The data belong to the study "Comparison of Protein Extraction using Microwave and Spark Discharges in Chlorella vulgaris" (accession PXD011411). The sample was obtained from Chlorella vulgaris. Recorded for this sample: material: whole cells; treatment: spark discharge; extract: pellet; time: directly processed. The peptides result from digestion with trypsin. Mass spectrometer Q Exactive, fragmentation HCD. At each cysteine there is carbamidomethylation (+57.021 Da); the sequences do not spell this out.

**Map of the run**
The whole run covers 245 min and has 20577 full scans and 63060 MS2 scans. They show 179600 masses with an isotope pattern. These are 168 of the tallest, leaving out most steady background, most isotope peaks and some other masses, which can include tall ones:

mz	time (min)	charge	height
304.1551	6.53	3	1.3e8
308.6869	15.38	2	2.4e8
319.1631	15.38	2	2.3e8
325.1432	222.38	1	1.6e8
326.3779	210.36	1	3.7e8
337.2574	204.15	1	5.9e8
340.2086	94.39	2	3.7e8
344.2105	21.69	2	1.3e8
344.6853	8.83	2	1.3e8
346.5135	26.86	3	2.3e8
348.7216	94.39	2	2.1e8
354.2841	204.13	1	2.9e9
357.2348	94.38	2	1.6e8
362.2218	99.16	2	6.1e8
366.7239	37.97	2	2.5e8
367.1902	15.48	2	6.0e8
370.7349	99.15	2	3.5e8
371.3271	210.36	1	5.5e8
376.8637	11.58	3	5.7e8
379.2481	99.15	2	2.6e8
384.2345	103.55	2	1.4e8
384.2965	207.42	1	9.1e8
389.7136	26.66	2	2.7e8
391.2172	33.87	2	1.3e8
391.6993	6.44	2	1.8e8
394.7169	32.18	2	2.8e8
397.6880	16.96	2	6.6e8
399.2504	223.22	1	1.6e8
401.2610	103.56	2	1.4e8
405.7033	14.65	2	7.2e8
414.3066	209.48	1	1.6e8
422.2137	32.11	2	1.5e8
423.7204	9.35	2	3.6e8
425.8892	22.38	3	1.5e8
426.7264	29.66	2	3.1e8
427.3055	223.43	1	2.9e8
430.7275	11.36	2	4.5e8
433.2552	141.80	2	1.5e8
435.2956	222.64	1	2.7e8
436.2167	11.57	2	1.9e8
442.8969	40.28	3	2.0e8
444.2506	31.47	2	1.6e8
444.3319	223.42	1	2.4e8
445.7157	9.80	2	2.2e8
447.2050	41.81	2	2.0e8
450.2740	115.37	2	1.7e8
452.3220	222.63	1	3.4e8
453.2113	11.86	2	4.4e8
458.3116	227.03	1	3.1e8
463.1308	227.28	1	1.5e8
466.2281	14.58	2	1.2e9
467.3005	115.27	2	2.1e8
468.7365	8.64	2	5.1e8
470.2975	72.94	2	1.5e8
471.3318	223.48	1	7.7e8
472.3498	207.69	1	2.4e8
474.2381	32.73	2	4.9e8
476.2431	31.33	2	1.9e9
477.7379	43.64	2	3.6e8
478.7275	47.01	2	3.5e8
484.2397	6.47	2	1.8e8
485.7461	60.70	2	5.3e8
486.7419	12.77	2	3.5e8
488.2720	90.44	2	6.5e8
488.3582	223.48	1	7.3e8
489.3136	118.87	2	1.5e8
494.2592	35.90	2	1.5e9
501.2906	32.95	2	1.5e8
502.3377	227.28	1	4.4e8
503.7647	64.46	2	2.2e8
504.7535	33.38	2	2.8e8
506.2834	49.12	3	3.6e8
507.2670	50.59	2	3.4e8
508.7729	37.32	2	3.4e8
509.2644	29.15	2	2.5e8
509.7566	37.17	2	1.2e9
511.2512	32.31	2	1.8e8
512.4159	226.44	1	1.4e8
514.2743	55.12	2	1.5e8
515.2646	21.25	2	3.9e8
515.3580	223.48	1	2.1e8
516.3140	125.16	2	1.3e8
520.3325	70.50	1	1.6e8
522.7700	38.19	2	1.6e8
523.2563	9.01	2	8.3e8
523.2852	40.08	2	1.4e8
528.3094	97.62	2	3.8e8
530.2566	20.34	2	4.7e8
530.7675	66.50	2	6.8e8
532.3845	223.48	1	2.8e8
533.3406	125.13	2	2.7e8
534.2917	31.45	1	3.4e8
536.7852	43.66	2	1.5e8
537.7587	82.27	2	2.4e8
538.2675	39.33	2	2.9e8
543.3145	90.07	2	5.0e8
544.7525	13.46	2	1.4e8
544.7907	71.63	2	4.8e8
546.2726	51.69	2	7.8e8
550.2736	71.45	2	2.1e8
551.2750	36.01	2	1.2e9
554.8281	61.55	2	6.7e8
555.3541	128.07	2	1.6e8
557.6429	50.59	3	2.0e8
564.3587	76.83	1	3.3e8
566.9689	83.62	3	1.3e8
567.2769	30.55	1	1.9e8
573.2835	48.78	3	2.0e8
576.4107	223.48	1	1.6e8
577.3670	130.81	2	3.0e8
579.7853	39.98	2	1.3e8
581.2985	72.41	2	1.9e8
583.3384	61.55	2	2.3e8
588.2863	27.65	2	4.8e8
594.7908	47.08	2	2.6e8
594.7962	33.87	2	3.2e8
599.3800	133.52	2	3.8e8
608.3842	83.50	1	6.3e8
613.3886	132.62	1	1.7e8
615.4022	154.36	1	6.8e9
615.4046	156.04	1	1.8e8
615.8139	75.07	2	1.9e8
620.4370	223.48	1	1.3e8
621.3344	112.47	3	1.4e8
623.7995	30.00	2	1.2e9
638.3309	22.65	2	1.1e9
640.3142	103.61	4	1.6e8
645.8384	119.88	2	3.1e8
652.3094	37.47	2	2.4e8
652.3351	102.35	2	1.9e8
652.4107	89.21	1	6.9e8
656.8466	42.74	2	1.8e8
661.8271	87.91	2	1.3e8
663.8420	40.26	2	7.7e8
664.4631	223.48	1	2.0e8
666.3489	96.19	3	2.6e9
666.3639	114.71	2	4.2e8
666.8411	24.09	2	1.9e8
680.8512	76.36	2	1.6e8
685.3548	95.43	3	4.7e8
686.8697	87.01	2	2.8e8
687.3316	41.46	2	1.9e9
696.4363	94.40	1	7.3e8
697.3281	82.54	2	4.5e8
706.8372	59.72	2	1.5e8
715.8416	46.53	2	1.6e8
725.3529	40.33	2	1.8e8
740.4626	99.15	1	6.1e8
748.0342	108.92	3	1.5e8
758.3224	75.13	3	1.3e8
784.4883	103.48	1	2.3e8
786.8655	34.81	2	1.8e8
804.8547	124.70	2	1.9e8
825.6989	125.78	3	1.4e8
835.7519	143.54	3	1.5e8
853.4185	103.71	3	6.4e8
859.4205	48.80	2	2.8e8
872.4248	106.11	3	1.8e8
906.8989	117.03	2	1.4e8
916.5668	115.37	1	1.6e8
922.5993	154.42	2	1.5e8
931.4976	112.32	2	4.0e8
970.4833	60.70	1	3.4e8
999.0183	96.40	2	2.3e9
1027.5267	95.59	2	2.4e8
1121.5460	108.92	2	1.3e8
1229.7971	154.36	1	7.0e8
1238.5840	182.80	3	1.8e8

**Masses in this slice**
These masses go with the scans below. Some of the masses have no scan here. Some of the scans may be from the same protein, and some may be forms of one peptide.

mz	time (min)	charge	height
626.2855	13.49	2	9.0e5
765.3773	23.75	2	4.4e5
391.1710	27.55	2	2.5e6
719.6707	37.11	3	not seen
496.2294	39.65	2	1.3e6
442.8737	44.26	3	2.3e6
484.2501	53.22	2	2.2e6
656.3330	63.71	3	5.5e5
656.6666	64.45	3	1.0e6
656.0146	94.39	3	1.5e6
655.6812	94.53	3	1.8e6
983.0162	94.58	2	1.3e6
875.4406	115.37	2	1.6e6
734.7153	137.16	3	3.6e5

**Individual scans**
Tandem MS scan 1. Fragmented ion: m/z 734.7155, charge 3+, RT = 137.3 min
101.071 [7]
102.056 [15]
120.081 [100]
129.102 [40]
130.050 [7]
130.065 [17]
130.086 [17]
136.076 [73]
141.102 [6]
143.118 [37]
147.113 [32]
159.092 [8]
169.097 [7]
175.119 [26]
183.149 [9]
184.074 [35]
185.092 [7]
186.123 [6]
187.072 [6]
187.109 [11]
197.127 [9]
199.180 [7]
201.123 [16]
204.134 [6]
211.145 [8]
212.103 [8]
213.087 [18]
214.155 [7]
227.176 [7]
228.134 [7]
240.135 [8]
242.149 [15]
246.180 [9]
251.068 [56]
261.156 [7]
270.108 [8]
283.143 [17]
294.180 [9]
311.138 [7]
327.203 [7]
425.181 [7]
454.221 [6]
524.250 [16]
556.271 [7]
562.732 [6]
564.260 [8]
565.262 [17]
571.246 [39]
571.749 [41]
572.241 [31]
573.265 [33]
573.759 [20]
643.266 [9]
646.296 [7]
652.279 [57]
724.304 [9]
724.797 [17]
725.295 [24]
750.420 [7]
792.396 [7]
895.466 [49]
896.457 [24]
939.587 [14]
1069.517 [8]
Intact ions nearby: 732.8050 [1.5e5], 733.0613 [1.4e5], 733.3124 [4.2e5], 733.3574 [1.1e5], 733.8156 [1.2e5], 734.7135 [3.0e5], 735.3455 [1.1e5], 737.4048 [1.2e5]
What it could be: {"YFNVIILGPDSSPYQGGVFK via the M+1 peak": 0.90}
Protein: UBC core domain-containing protein (D9Q98_001829, A0A9D4TVH9)
Identified fragments: 120.081 immonium F, 136.076 immonium Y, 895.466 y8, 129.102 y1-H2O, 147.113 y1, 283.143 a2, 130.086 y1-NH3, 524.250 b4, 294.180 y2, 197.127 y3++, 270.108 int(GPD), 1069.517 y10, 311.138 b2, 425.181 b3, 101.071 immonium Q, 327.203 int(NVI), 750.420 b6

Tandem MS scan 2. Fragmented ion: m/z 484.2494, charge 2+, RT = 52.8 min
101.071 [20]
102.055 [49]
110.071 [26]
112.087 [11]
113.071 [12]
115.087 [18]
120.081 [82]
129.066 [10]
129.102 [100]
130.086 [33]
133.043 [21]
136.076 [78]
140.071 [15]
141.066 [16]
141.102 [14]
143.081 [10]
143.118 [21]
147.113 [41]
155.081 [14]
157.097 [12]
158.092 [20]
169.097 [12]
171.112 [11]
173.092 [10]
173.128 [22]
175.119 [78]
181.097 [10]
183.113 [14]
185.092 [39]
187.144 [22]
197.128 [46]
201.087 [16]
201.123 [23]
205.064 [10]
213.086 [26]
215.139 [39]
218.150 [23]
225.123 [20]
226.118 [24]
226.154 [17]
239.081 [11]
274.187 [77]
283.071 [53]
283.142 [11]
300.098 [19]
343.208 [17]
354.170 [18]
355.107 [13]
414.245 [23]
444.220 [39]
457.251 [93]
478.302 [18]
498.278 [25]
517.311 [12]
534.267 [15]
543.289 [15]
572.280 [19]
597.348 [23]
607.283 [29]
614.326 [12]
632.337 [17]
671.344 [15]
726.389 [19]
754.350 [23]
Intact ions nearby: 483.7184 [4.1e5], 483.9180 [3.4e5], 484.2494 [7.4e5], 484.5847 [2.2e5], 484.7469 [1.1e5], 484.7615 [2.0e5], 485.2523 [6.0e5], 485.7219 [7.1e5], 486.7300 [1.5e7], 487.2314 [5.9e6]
What it could be: {"[-17.0265]-QLEAEAPAR": 0.60, "something else": 0.40}
Protein: Membrane insertase YidC/Oxa/ALB C-terminal domain-containing protein (D9Q98_004549, A0A9D4TQ40), if the peptide is right
Identified fragments: 175.119 y1, 102.055 immonium E, 197.128 a2, 414.245 y4, 225.123 b2, 101.071 immonium Q, 158.092 y1-NH3, 354.170 b3, 343.208 y3, 543.289 y5, 614.326 y6, 112.087 immonium R-NH3

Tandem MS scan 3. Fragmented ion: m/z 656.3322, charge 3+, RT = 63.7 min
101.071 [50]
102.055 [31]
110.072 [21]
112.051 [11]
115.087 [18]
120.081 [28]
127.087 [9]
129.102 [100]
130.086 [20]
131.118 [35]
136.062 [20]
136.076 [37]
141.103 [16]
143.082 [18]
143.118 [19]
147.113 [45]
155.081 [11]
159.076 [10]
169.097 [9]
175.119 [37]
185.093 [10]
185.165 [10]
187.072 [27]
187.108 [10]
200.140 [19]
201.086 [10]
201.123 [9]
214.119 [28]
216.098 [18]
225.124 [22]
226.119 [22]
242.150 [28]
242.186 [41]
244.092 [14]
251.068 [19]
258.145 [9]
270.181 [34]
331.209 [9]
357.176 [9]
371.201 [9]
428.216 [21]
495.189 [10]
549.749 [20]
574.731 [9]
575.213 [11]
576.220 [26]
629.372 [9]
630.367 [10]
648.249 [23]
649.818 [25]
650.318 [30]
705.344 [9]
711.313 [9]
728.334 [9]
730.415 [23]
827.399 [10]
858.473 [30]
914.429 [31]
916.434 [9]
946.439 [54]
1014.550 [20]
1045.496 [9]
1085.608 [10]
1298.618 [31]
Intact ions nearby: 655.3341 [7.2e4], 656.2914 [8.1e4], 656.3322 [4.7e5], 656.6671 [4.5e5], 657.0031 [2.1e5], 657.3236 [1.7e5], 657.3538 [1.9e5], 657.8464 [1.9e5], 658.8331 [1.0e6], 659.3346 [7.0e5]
What it could be: {"LQDALQPSSLSVQNDSHK": 0.99}
Protein: Bola-like protein (D9Q98_005308, A0A9D4YX02)
Identified fragments: 129.102 y1-H2O, 101.071 immonium Q, 147.113 y1, 1298.618 y12, 914.429 y8, 650.318 y12++ isotope, 242.150 b2, 649.818 y12++, 225.124 b2-NH3, 110.072 immonium H, 428.216 b4, 130.086 y1-NH3, 827.399 y7, 705.344 y13-NH3++, 357.176 b3, 371.201 y3, 711.313 y6-NH3, 728.334 y6

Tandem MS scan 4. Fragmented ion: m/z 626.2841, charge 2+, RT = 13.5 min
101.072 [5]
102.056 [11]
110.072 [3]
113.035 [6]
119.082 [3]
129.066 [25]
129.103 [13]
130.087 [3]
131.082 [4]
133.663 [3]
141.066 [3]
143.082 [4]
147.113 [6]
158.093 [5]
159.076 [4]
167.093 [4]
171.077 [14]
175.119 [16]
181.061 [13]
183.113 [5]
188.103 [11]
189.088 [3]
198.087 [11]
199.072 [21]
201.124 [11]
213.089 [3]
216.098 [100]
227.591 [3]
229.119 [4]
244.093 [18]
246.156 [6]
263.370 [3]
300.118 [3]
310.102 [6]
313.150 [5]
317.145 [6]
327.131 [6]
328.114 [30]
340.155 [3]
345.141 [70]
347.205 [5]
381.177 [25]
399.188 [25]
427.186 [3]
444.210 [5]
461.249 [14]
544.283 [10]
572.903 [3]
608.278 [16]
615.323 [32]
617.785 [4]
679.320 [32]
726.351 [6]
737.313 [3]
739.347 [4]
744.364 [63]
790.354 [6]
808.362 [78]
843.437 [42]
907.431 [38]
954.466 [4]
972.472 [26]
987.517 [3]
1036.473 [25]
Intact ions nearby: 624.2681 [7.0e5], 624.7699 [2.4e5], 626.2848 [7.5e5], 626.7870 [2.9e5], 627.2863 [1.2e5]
What it could be: {"TNEVEAM[+15.9949]NTAR": 0.99}
Protein: UBC core domain-containing protein (D9Q98_001829, A0A9D4TVH9)
Identified fragments: 216.098 b2, 808.362 y7, 345.141 b3, 744.364 y7-CH4SO, 843.437 y8-CH4SO, 907.431 y8, 615.323 y6-CH4SO, 679.320 y6, 328.114 b3-NH3, 972.472 y9-CH4SO, 1036.473 y9, 199.072 b2-NH3, 244.093 int(NE), 608.278 y5, 175.119 y1, 461.249 y4, 188.103 a2, 102.056 immonium E, 198.087 b2-H2O, 201.124 int(EV-CO), 544.283 y5-CH4SO, 327.131 b3-H2O, 246.156 y2, 790.354 y7-H2O, 317.145 a3, 444.210 b4, 347.205 y3, 158.093 y1-NH3, 229.119 int(EV), 427.186 b4-NH3

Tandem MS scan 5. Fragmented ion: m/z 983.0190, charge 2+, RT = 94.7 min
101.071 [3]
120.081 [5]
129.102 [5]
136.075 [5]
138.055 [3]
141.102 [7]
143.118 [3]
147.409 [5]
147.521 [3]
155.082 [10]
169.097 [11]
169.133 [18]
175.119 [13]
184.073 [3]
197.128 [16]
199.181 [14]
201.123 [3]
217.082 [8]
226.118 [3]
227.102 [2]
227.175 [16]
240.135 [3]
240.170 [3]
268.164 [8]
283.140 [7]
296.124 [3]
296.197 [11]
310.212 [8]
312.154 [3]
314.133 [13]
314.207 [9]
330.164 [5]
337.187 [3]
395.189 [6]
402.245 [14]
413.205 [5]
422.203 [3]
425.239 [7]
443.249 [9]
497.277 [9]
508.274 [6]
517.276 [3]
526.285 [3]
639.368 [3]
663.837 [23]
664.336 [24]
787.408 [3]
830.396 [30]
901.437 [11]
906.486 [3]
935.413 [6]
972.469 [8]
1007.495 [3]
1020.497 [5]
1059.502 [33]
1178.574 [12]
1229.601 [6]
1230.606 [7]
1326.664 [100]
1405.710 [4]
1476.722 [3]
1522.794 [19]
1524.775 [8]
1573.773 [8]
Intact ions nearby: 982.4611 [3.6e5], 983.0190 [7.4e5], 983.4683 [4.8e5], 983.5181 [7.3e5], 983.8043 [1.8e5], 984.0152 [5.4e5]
What it could be: {"LLSEPVPGISAAPSEDNLR": 0.99}
Protein: UBC core domain-containing protein (D9Q98_001829, A0A9D4TVH9)
Identified fragments: 1326.664 y13, 1059.502 y10, 830.396 y7, 664.336 y13++ isotope, 663.837 y13++, 1522.794 y15, 169.133 int(PV-CO), 227.175 b2, 197.128 int(PV), 402.245 y3, 199.181 a2, 314.133 int(SEP), 175.119 y1, 169.097 int(AP), 296.197 b3-H2O, 901.437 y8, 155.082 int(PG), 443.249 b4, 314.207 b3, 268.164 int(PGI), 217.082 int(SE), 972.469 y9, 425.239 b4-H2O, 141.102 int(AP-CO), 1230.606 y12 isotope, 1229.601 y12, 413.205 int(SEPV), 330.164 int(LSE), 201.123 int(LS), 240.135 int(AAP), 517.276 y4, 639.368 b6, 296.124 int(SEP-H2O), 312.154 int(LSE-H2O), 227.102 int(EP)

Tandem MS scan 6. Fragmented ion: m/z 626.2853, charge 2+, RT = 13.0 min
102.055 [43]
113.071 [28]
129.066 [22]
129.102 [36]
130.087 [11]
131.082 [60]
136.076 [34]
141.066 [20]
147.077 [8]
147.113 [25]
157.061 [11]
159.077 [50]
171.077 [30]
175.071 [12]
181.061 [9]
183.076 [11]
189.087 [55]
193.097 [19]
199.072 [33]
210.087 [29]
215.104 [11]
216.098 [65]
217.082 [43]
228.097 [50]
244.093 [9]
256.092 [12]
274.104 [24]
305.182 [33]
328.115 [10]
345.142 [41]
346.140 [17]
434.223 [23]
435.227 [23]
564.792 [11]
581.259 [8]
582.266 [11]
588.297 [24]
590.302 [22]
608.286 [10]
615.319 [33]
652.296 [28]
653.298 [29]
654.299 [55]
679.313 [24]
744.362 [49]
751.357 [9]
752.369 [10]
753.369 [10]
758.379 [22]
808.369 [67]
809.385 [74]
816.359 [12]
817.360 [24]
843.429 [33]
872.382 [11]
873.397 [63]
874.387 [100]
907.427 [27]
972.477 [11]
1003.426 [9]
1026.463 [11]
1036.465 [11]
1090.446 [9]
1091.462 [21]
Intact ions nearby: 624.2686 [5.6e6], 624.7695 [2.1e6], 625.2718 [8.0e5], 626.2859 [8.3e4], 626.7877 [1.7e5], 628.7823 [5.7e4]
The same precursor as scan 4. Shared peaks include that scan's b2, b3, y5, y6, y7, y8 and y9.
What it could be: {"TNEVEAM[+15.9949]NTAR": 0.99}
Protein: UBC core domain-containing protein (D9Q98_001829, A0A9D4TVH9)
Identified fragments: 808.369 y7, 216.098 b2, 744.362 y7-CH4SO, 102.055 immonium E, 345.142 b3, 199.072 b2-NH3, 615.319 y6-CH4SO, 843.429 y8-CH4SO, 907.427 y8, 679.313 y6, 1036.465 y9, 972.477 y9-CH4SO, 328.115 b3-NH3, 608.286 y5

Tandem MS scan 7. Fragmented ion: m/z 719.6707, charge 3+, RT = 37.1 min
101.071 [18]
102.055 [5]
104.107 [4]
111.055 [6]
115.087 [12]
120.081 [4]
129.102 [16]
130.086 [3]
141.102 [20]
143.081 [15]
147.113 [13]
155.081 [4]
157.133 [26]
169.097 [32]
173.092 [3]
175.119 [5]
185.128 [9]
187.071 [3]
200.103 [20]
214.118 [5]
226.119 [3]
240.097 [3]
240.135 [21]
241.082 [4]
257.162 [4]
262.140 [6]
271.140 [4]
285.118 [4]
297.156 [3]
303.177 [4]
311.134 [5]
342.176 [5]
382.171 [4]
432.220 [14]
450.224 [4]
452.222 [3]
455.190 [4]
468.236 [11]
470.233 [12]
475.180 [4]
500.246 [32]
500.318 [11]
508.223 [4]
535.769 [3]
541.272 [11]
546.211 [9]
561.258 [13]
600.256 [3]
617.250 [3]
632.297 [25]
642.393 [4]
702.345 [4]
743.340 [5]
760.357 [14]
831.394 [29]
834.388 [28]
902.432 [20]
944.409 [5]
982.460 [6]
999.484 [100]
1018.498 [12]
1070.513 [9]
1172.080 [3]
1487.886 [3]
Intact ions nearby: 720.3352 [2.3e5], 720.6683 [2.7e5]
What it could be: {"AAAQQAGSSN[+0.9840]GAAAPAAQAEEAGR via the M+1 peak": 0.90}
Protein: Membrane insertase YidC/Oxa/ALB C-terminal domain-containing protein (D9Q98_004549, A0A9D4TQ40)
Identified fragments: 999.484 y10, 500.246 y10++, 169.097 int(AP), 831.394 y8, 632.297 y6, 240.135 int(AAP), 902.432 y9, 141.102 int(AP-CO), 200.103 int(AQ), 101.071 immonium Q, 143.081 b2, 760.357 y7, 432.220 y4, 561.258 y5, 470.233 b5, 115.087 a2, 541.272 b6, 1070.513 y11, 982.460 y10-NH3, 342.176 b4, 102.055 immonium E, 214.118 b3, 944.409 b11, 175.119 y1, 271.140 int(AAQ), 303.177 y3, 535.769 y11++, 452.222 b5-H2O

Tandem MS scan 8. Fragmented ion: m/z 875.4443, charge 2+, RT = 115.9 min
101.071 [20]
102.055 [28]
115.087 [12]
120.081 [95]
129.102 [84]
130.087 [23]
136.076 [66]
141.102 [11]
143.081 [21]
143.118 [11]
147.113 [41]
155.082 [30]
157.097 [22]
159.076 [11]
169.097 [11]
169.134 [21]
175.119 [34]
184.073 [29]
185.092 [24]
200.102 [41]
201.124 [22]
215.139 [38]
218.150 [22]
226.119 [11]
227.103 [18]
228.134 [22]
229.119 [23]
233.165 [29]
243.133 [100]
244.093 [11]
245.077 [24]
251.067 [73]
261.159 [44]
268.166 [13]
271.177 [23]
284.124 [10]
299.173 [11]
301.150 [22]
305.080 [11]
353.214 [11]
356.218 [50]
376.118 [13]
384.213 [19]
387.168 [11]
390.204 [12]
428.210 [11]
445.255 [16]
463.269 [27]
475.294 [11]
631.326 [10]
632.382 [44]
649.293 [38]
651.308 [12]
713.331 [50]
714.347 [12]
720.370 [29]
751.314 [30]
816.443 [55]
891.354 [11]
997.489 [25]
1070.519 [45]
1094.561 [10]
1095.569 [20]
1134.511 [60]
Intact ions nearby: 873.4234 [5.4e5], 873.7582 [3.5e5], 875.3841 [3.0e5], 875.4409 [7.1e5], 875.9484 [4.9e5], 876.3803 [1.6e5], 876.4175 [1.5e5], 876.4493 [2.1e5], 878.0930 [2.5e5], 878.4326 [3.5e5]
What it could be: {"LELFLPEDYPM[+15.9949]AAPK": 0.90}
Protein: UBC core domain-containing protein (D9Q98_001829, A0A9D4TVH9)
Identified fragments: 243.133 b2, 120.081 immonium F, 129.102 y1-H2O, 136.076 immonium Y, 1134.511 y10, 356.218 b3, 1070.519 y10-CH4SO, 147.113 y1, 215.139 a2, 102.055 immonium E, 130.087 y1-NH3, 390.204 int(ELF), 387.168 int(PM[+15.9949]AA)

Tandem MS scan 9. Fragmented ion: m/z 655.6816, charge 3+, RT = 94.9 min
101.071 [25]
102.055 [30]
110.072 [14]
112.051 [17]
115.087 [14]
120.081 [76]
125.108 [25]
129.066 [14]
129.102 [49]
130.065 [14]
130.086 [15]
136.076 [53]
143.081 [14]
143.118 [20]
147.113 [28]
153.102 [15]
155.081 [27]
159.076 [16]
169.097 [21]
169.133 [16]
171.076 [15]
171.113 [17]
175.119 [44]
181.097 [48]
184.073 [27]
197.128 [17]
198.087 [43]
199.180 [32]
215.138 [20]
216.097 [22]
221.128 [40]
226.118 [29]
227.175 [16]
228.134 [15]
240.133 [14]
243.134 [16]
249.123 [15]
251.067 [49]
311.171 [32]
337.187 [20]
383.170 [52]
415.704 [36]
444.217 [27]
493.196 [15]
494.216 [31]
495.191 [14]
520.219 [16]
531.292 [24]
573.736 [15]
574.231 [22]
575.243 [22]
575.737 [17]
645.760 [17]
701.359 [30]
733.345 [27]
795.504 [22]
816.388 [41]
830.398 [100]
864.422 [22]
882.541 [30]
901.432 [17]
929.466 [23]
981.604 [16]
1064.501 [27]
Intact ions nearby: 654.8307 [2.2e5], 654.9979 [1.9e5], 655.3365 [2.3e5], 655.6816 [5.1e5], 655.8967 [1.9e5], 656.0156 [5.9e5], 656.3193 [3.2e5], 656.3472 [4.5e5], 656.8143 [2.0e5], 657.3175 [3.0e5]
Same neutral mass as scan 5, at another charge and at about the same time. Shared peaks include scan 5's b2, y1, y7 and y8.
What it could be: {"LLSEPVPGISAAPSEDNLR": 0.90}
Protein: UBC core domain-containing protein (D9Q98_001829, A0A9D4TVH9)
Identified fragments: 830.398 y7, 175.119 y1, 415.704 y7++, 199.180 a2, 102.055 immonium E, 733.345 y6, 901.432 y8, 227.175 b2

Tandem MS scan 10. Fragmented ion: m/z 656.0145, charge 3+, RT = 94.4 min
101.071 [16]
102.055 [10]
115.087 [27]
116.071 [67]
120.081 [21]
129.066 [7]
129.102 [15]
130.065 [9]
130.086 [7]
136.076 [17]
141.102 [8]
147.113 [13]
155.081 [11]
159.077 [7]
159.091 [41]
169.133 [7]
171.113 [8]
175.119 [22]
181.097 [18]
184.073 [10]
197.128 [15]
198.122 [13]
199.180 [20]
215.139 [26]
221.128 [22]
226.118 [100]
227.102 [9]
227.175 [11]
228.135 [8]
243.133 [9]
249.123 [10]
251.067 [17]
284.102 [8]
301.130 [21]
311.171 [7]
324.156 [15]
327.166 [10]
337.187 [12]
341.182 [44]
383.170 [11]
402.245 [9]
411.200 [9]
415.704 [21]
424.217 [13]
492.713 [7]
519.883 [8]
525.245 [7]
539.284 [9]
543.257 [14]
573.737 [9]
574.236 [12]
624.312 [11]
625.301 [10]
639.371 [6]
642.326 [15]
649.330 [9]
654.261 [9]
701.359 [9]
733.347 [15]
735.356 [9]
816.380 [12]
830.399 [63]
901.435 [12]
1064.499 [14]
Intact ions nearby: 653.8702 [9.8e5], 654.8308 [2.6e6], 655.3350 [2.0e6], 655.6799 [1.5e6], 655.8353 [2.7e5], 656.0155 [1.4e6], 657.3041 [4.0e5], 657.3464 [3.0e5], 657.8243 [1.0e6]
What it could be: {"LLSEPVPGISAAPSEDNLR via the M+1 peak": 0.90}
Protein: UBC core domain-containing protein (D9Q98_001829, A0A9D4TVH9)
Identified fragments: 830.399 y7, 175.119 y1, 415.704 y7++, 199.180 a2, 733.347 y6, 901.435 y8, 227.175 b2, 102.055 immonium E, 402.245 y3, 639.371 b6

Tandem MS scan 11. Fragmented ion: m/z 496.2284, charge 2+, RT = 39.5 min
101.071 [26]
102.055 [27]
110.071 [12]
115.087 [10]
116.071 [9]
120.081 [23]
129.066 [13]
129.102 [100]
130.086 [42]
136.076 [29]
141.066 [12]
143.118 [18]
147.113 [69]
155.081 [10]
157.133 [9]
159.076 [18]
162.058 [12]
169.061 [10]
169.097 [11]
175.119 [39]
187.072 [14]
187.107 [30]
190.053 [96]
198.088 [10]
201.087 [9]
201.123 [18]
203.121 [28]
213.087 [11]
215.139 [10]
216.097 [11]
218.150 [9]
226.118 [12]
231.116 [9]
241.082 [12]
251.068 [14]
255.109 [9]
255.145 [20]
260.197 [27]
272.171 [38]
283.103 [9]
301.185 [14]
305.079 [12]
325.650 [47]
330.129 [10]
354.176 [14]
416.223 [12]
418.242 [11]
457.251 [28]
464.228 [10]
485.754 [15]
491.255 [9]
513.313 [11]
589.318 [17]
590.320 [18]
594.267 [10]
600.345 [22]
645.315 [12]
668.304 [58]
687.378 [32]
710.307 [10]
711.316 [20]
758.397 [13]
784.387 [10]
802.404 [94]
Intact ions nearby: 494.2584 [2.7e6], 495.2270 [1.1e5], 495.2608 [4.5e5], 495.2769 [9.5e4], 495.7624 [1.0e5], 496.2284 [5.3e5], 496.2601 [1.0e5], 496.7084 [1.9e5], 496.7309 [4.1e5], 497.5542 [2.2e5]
What it could be: {"[+42.0106]-M[+15.9949]DSSQLPR": 0.99}
Protein: UBC core domain-containing protein (D9Q98_001829, A0A9D4TVH9)
Identified fragments: 190.053 b1, 802.404 y7, 175.119 y1, 272.171 y2, 687.378 y6, 101.071 immonium Q, 600.345 y5, 255.145 y2-NH3, 305.079 b2, 162.058 a1, 241.082 b2-CH4SO, 513.313 y4, 464.228 p-CH4SO++, 784.387 y7-H2O

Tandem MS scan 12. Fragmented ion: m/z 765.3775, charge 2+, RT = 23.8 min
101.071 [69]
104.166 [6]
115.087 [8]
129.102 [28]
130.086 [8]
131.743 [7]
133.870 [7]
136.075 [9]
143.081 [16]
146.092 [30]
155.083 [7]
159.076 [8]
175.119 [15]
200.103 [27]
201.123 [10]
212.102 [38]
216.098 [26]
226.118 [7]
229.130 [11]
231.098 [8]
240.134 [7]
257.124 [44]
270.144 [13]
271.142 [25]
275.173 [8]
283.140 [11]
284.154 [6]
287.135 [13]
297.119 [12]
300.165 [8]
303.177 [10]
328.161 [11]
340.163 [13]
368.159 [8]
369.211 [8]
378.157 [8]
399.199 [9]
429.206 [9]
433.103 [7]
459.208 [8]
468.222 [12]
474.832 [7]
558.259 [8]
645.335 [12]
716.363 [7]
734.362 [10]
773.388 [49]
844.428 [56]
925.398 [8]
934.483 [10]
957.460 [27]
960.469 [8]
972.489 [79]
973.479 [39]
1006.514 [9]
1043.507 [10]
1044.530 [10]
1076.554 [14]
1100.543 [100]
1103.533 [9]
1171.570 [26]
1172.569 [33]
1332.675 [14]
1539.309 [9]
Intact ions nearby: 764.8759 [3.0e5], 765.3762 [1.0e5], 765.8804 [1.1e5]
What it could be: {"AASQAGAGAAGAAAAEQR via the M+1 peak": 0.99}
Protein: Membrane insertase YidC/Oxa/ALB C-terminal domain-containing protein (D9Q98_004549, A0A9D4TQ40)
Identified fragments: 1100.543 y13, 972.489 y11, 101.071 immonium Q, 844.428 y9, 773.388 y8, 257.124 int(QAG), 212.102 b3-H2O, 1172.569 y14 isotope, 200.103 int(QA), 1171.570 y14, 216.098 int(SQ), 271.142 int(AGAA), 143.081 b2, 175.119 y1, 287.135 int(ASQ), 340.163 b4-H2O, 645.335 y6, 468.222 b6-H2O, 328.161 int(QAGA), 1043.507 y12, 303.177 y2, 429.206 b5, 159.076 int(AS), 115.087 a2, 716.363 y7

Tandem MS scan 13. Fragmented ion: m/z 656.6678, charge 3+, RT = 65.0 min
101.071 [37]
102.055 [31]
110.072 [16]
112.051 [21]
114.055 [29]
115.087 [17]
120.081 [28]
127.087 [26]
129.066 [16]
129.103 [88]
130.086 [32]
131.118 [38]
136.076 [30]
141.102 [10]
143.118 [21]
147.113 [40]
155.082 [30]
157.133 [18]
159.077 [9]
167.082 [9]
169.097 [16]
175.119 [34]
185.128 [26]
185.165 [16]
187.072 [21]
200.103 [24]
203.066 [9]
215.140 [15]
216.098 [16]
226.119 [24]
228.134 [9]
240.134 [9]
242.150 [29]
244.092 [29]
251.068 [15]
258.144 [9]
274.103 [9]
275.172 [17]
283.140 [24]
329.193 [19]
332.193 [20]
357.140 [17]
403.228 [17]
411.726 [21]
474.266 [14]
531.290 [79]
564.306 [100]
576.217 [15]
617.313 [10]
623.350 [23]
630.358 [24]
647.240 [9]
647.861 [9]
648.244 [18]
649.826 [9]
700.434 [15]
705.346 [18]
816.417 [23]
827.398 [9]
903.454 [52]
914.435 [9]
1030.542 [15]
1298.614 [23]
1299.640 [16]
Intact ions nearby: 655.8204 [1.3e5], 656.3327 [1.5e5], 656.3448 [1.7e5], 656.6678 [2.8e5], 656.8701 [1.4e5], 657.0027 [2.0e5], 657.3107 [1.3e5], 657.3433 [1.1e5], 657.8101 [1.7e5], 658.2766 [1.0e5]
What it could be: {"LQDALQPSSLSVQNDSHK via the M+1 peak": 0.65, "QGFEGLTERIAEYQAQK": 0.10, "something else": 0.25}
Protein: Bola-like protein (D9Q98_005308, A0A9D4YX02), if the peptide is right
Identified fragments (best match): 129.103 y1-H2O, 147.113 y1, 101.071 immonium Q, 130.086 y1-NH3, 242.150 b2, 1298.614 y12, 705.346 y13-NH3++, 110.072 immonium H, 914.435 y8, 827.398 y7, 649.826 y12++

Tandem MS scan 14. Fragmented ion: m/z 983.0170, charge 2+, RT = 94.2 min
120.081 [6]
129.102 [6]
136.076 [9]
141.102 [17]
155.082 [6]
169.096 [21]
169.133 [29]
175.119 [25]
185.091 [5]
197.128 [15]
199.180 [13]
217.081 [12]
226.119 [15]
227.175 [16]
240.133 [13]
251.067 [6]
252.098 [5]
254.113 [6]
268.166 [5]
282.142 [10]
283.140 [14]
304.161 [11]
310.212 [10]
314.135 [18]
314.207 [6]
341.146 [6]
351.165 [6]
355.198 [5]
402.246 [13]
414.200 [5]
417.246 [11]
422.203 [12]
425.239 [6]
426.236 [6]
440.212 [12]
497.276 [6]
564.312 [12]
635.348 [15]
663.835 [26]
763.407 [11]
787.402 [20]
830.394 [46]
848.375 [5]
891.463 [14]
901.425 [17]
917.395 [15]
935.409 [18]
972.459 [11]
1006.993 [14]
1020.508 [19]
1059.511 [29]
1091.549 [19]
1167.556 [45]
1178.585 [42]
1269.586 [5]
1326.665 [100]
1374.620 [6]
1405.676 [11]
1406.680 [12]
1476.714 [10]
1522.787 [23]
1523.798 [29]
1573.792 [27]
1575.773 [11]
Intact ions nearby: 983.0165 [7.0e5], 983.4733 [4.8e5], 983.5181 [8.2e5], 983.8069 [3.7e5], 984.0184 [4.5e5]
The same neutral mass as scan 9, in a different charge state. The peaks in common include scan 9's b2, y1, y7 and y8.
What it could be: {"LLSEPVPGISAAPSEDNLR": 0.99}
Protein: UBC core domain-containing protein (D9Q98_001829, A0A9D4TVH9)
Identified fragments: 1326.665 y13, 830.394 y7, 1523.798 y15 isotope, 1059.511 y10, 663.835 y13++, 175.119 y1, 1522.787 y15, 314.135 int(SEP), 901.425 y8, 227.175 b2, 199.180 a2, 402.246 y3, 240.133 int(AAP), 972.459 y9, 314.207 b3, 426.236 int(PGISA), 425.239 b4-H2O, 268.166 int(PGI), 355.198 int(PGIS)

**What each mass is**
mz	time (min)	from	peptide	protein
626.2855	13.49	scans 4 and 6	TNEVEAM[+15.9949]NTAR	UBC core domain-containing protein (A0A9D4TVH9)
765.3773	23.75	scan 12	AASQAGAGAAGAAAAEQR via the M+1 peak	Membrane insertase YidC/Oxa/ALB C-terminal domain-containing protein (A0A9D4TQ40)
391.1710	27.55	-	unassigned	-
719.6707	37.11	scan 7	AAAQQAGSSN[+0.9840]GAAAPAAQAEEAGR via the M+1 peak	Membrane insertase YidC/Oxa/ALB C-terminal domain-containing protein (A0A9D4TQ40)
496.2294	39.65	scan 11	[+42.0106]-M[+15.9949]DSSQLPR	UBC core domain-containing protein (A0A9D4TVH9)
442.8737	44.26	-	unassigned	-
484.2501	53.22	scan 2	[-17.0265]-QLEAEAPAR (uncertain)	Membrane insertase YidC/Oxa/ALB C-terminal domain-containing protein (A0A9D4TQ40), if the peptide is right
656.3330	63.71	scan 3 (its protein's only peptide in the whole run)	LQDALQPSSLSVQNDSHK	Bola-like protein (A0A9D4YX02) (rests on one peptide)
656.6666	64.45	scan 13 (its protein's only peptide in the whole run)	LQDALQPSSLSVQNDSHK via the M+1 peak (uncertain)	Bola-like protein (A0A9D4YX02), if the peptide is right (rests on one peptide)
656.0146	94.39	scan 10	LLSEPVPGISAAPSEDNLR via the M+1 peak	UBC core domain-containing protein (A0A9D4TVH9)
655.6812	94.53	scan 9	LLSEPVPGISAAPSEDNLR	UBC core domain-containing protein (A0A9D4TVH9)
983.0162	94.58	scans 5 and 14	LLSEPVPGISAAPSEDNLR	UBC core domain-containing protein (A0A9D4TVH9)
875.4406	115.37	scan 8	LELFLPEDYPM[+15.9949]AAPK	UBC core domain-containing protein (A0A9D4TVH9)
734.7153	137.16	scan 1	YFNVIILGPDSSPYQGGVFK via the M+1 peak	UBC core domain-containing protein (A0A9D4TVH9)

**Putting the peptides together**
- Scans 1, 4, 5, 6, 8, 9, 10, 11 and 14: 5 peptides of UBC core domain-containing protein (D9Q98_001829, A0A9D4TVH9). These scans cover residues 1-8, 17-70 and 133-143 of its 153 residues.
- Scans 7 and 12: 2 peptides of Membrane insertase YidC/Oxa/ALB C-terminal domain-containing protein (D9Q98_004549, A0A9D4TQ40). These scans cover residues 449-466 and 482-505 of its 571 residues. Scan 2 may belong here too.